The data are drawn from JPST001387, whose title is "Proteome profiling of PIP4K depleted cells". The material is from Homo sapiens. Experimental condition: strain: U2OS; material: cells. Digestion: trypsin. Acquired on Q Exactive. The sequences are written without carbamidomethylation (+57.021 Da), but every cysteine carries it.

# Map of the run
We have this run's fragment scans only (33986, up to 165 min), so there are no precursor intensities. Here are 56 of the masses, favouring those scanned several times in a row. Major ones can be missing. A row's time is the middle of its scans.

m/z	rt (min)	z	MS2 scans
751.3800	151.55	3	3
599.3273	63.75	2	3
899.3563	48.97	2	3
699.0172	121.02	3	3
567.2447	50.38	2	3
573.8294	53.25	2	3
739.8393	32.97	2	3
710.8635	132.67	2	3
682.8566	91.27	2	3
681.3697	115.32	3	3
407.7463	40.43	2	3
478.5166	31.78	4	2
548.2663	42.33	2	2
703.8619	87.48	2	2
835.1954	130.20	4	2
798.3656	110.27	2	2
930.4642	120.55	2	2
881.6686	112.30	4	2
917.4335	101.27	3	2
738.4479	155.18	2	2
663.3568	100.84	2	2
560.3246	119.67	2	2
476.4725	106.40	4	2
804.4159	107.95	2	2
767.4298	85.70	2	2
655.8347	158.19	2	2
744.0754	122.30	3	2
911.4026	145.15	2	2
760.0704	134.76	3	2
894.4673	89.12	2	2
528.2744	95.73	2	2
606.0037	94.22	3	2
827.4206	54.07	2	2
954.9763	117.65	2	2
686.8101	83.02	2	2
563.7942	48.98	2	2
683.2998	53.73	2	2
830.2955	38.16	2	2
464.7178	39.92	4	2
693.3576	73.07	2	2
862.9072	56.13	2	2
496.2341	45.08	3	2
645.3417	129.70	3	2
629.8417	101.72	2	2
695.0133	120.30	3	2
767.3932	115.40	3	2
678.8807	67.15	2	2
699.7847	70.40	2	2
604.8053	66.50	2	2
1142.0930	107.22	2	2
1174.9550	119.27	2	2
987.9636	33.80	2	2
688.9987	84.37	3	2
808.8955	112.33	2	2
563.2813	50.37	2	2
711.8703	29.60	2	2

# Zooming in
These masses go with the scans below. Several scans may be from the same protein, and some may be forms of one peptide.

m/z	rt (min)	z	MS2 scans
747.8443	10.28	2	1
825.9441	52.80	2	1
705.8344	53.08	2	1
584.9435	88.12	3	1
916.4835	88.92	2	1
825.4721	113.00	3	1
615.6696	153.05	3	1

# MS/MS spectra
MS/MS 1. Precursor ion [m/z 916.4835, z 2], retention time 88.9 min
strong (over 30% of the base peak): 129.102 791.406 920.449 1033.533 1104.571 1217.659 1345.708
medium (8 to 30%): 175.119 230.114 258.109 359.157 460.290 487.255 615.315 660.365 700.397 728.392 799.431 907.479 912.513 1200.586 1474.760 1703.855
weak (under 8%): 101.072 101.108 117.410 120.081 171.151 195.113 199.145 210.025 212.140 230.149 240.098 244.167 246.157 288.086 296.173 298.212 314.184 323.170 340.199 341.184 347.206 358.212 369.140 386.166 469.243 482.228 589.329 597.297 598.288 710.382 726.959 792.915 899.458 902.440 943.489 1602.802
Fragment ions:
m/z 175.119: y1 +R
m/z 246.157: y2 +A
m/z 347.206: y3 +T
m/z 460.290: y4 +L
m/z 589.329: y5 +E
m/z 660.365: y6 +A
m/z 791.406: y7 +M
m/z 920.449: y8 +E
m/z 1033.533: y9 +L
m/z 1104.571: y10 +A
m/z 1217.659: y11 +L
m/z 1345.708: y12 +Q
m/z 1474.760: y13 +E
m/z 1602.802: y14 +Q
m/z 1703.855: y15 +T
m/z 230.149: b2 +KT
m/z 358.212: b3 +Q
m/z 487.255: b4 +E
m/z 615.315: b5 +Q
m/z 728.392: b6 +L
m/z 799.431: b7 +A
m/z 912.513: b8 +L
m/z 902.440: y8-H2O
m/z 792.915: y14-H2O++
m/z 212.140: b2-H2O
m/z 340.199: b3-H2O
m/z 341.184: b3-NH3
m/z 469.243: b4-H2O
m/z 597.297: b5-H2O
m/z 598.288: b5-NH3
m/z 710.382: b6-H2O
m/z 101.108: a1
m/z 700.397: a6
m/z 907.479: parent-H2O++
m/z 230.114: internal TQ
m/z 240.098: internal QE-H2O
m/z 258.109: internal QE
m/z 298.212: internal LAL
m/z 359.157: internal TQE
m/z 386.166: internal QEQ
m/z 101.072: imm Q
Match: KTQEQLALEMAELTAR (prob. 0.99)

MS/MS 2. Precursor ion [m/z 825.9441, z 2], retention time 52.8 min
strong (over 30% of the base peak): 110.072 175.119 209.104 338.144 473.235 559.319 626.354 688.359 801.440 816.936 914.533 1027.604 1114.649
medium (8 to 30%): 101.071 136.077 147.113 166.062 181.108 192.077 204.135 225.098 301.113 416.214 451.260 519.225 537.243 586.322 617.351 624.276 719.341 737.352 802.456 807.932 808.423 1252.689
Fragment ions:
m/z 175.119: y1 +R
m/z 559.319: y5
m/z 688.359: y6 +E
m/z 801.440: y7 +I
m/z 914.533: y8 +I
m/z 1027.604: y9 +L
m/z 1114.649: y10 +S
m/z 626.354: y11++ +H
m/z 301.113: b3 +ENG
m/z 537.243: b5 +VH
m/z 624.276: b6 +S
m/z 737.352: b7 +L
m/z 617.351: y11-H2O++
m/z 519.225: b5-H2O
m/z 719.341: b7-H2O
m/z 816.936: parent-H2O++
m/z 225.098: internal HS
m/z 110.072: imm H
Match: ENGVHSLIIEPVTSR (prob. 0.99)

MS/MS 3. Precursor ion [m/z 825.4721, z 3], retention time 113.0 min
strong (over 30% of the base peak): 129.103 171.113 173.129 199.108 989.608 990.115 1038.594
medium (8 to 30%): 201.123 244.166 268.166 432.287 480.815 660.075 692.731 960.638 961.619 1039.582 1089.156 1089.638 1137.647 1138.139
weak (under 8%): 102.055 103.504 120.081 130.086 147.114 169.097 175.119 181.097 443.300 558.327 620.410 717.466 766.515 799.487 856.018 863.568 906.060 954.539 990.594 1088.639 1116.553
Fragment ions:
m/z 147.114: y1 +K
m/z 244.166: y2 +P
m/z 443.300: y4 +AK
m/z 766.515: y7 +PLL
m/z 863.568: y8 +P
m/z 432.287: y8++
m/z 960.638: y9 +P
m/z 480.815: y9++
m/z 954.539: y17++
m/z 1038.594: y19++ +PA
m/z 1137.647: y21++ +PT
m/z 201.123: b2 +SL
m/z 129.103: y1-H2O
m/z 130.086: y1-NH3
m/z 799.487: y15-H3PO4++
m/z 856.018: y16-H3PO4++
m/z 989.608: y19-H3PO4++
m/z 1088.639: y21-H3PO4++
m/z 173.129: a2
m/z 169.097: internal PA
m/z 171.113: internal AV
m/z 181.097: internal PT-H2O
m/z 199.108: internal PT
m/z 268.166: internal PAV
m/z 620.410: internal PPLLAK
m/z 102.055: imm E
m/z 990.115: y19-H3PO4++ iso1
m/z 1138.139: y21++ iso1
Match: SLPTPAVLLS[+79.9663]PTKEPPPLLAKPK (prob. 0.75); anything else (prob. 0.25)

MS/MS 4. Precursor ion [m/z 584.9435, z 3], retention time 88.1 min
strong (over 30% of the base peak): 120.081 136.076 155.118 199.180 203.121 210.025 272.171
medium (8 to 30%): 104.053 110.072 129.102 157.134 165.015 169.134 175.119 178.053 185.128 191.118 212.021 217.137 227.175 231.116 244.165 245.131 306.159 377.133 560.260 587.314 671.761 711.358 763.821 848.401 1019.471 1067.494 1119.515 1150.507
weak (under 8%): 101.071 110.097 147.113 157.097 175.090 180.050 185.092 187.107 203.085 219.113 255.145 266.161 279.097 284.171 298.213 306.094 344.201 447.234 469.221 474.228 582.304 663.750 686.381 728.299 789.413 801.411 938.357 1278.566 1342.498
Fragment ions:
m/z 175.119: y1 +R
m/z 306.159: y2 +M
m/z 469.221: y3 +Y
m/z 582.304: y4 +L
m/z 711.358: y5 +E
m/z 848.401: y6 +H
m/z 1019.471: y8 +GN
m/z 671.761: y10++ +CM[+31.9898]
m/z 728.299: y11++ +L
m/z 763.821: y12++ +A
m/z 227.175: b2 +IL
m/z 298.213: b3 +A
m/z 199.180: a2
m/z 104.053: imm M
m/z 110.072: imm H
m/z 136.076: imm Y
Match: ILALCM[+31.9898]GNHELYMR (prob. 0.90)

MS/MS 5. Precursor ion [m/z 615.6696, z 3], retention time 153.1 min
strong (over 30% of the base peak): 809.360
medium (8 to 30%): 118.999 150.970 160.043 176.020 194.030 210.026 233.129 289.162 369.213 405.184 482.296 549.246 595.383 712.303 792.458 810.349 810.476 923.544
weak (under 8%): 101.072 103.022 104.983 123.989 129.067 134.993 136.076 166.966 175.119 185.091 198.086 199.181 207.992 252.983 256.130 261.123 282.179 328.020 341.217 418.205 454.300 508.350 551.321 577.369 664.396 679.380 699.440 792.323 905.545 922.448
Fragment ions:
m/z 175.119: y1 +R
m/z 289.162: y2 +N
m/z 418.205: y3 +E
m/z 549.246: y4 +M
m/z 712.303: y5 +Y
m/z 809.360: y6 +P
m/z 405.184: y6++
m/z 922.448: y7 +L
m/z 185.091: b2 +SP
m/z 256.130: b3 +A
m/z 369.213: b4 +L
m/z 482.296: b5 +L
m/z 595.383: b6 +L
m/z 810.476: b8 +SQ
m/z 923.544: b9 +L
m/z 792.323: y6-NH3
m/z 577.369: b6-H2O
m/z 664.396: b7-H2O
m/z 792.458: b8-H2O
m/z 905.545: b9-H2O
m/z 341.217: a4
m/z 454.300: a5
m/z 233.129: internal PY-CO
m/z 261.123: internal PY
m/z 282.179: internal PAL
m/z 508.350: internal PALLL
m/z 101.072: imm Q
m/z 136.076: imm Y
Match: SPALLLSQLLPYMENR (prob. 0.99)

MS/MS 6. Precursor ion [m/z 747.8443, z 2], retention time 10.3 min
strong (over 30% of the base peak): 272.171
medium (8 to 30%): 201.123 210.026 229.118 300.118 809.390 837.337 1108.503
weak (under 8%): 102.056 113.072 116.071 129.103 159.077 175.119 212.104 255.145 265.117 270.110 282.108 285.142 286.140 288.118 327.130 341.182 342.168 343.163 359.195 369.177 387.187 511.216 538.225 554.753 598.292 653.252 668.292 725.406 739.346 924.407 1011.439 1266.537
Fragment ions:
m/z 175.119: y1 +R
m/z 272.171: y2 +P
m/z 598.292: y5 +PND
m/z 809.390: y7 +PN
m/z 924.407: y8 +D
m/z 1011.439: y9 +S
m/z 554.753: y10++ +P
m/z 229.118: b2 +VE
m/z 286.140: b3 +G
m/z 387.187: b4 +T
m/z 1108.503: b11
m/z 255.145: y2-NH3
m/z 369.177: b4-H2O
m/z 668.292: b7-H2O
m/z 201.123: a2
m/z 359.195: a4
m/z 159.077: internal GT
m/z 212.104: internal PN
m/z 270.110: internal EGT-H2O
m/z 282.108: internal PSD-H2O
m/z 288.118: internal EGT
m/z 300.118: internal PSD
m/z 327.130: internal DPN
m/z 343.163: internal GTPS
m/z 511.216: internal PSDPN
m/z 538.225: internal PNPND
m/z 102.056: imm E
Match: VEGTPSDPNPNDPR (prob. 0.99)

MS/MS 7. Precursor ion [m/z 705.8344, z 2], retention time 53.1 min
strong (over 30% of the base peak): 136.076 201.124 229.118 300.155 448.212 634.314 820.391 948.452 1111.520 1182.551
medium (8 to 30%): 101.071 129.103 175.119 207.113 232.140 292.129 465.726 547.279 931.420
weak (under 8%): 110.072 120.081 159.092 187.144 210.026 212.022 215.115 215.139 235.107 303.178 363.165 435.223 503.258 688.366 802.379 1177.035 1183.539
Fragment ions:
m/z 175.119: y1 +R
m/z 232.140: y2 +G
m/z 448.212: y4 +SE
m/z 547.279: y5 +V
m/z 634.314: y6 +S
m/z 820.391: y7 +W
m/z 948.452: y8 +Q
m/z 1111.520: y9 +Y
m/z 1182.551: y10 +A
m/z 229.118: b2 +VE
m/z 300.155: b3 +A
m/z 215.115: y2-NH3
m/z 802.379: y7-H2O
m/z 931.420: y8-NH3
m/z 465.726: y8-H2O++
m/z 201.124: a2
m/z 207.113: internal AY-CO
m/z 235.107: internal AY
m/z 292.129: internal YQ
m/z 363.165: internal AYQ
m/z 101.071: imm Q
m/z 136.076: imm Y
m/z 159.092: imm W
Match: VEAYQWSVSEGR (prob. 0.99)

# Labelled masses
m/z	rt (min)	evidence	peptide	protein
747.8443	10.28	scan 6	VEGTPSDPNPNDPR	GMPPA
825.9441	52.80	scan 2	ENGVHSLIIEPVTSR	PALLD
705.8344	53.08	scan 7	VEAYQWSVSEGR	PLAA
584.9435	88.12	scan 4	ILALCM[+31.9898]GNHELYMR	MSN (or a close relative)
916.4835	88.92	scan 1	KTQEQLALEMAELTAR	MSN
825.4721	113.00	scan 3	SLPTPAVLLS[+79.9663]PTKEPPPLLAKPK (uncertain)	PALLD, if the peptide is right
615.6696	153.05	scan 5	SPALLLSQLLPYMENR	DHRS2

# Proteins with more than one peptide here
- Scans 1 and 4: 2 peptides of Moesin (MSN, P26038). These scans cover residues 280-293 and 412-427 of its 577 residues. 1 of the peptides could also come from a close relative.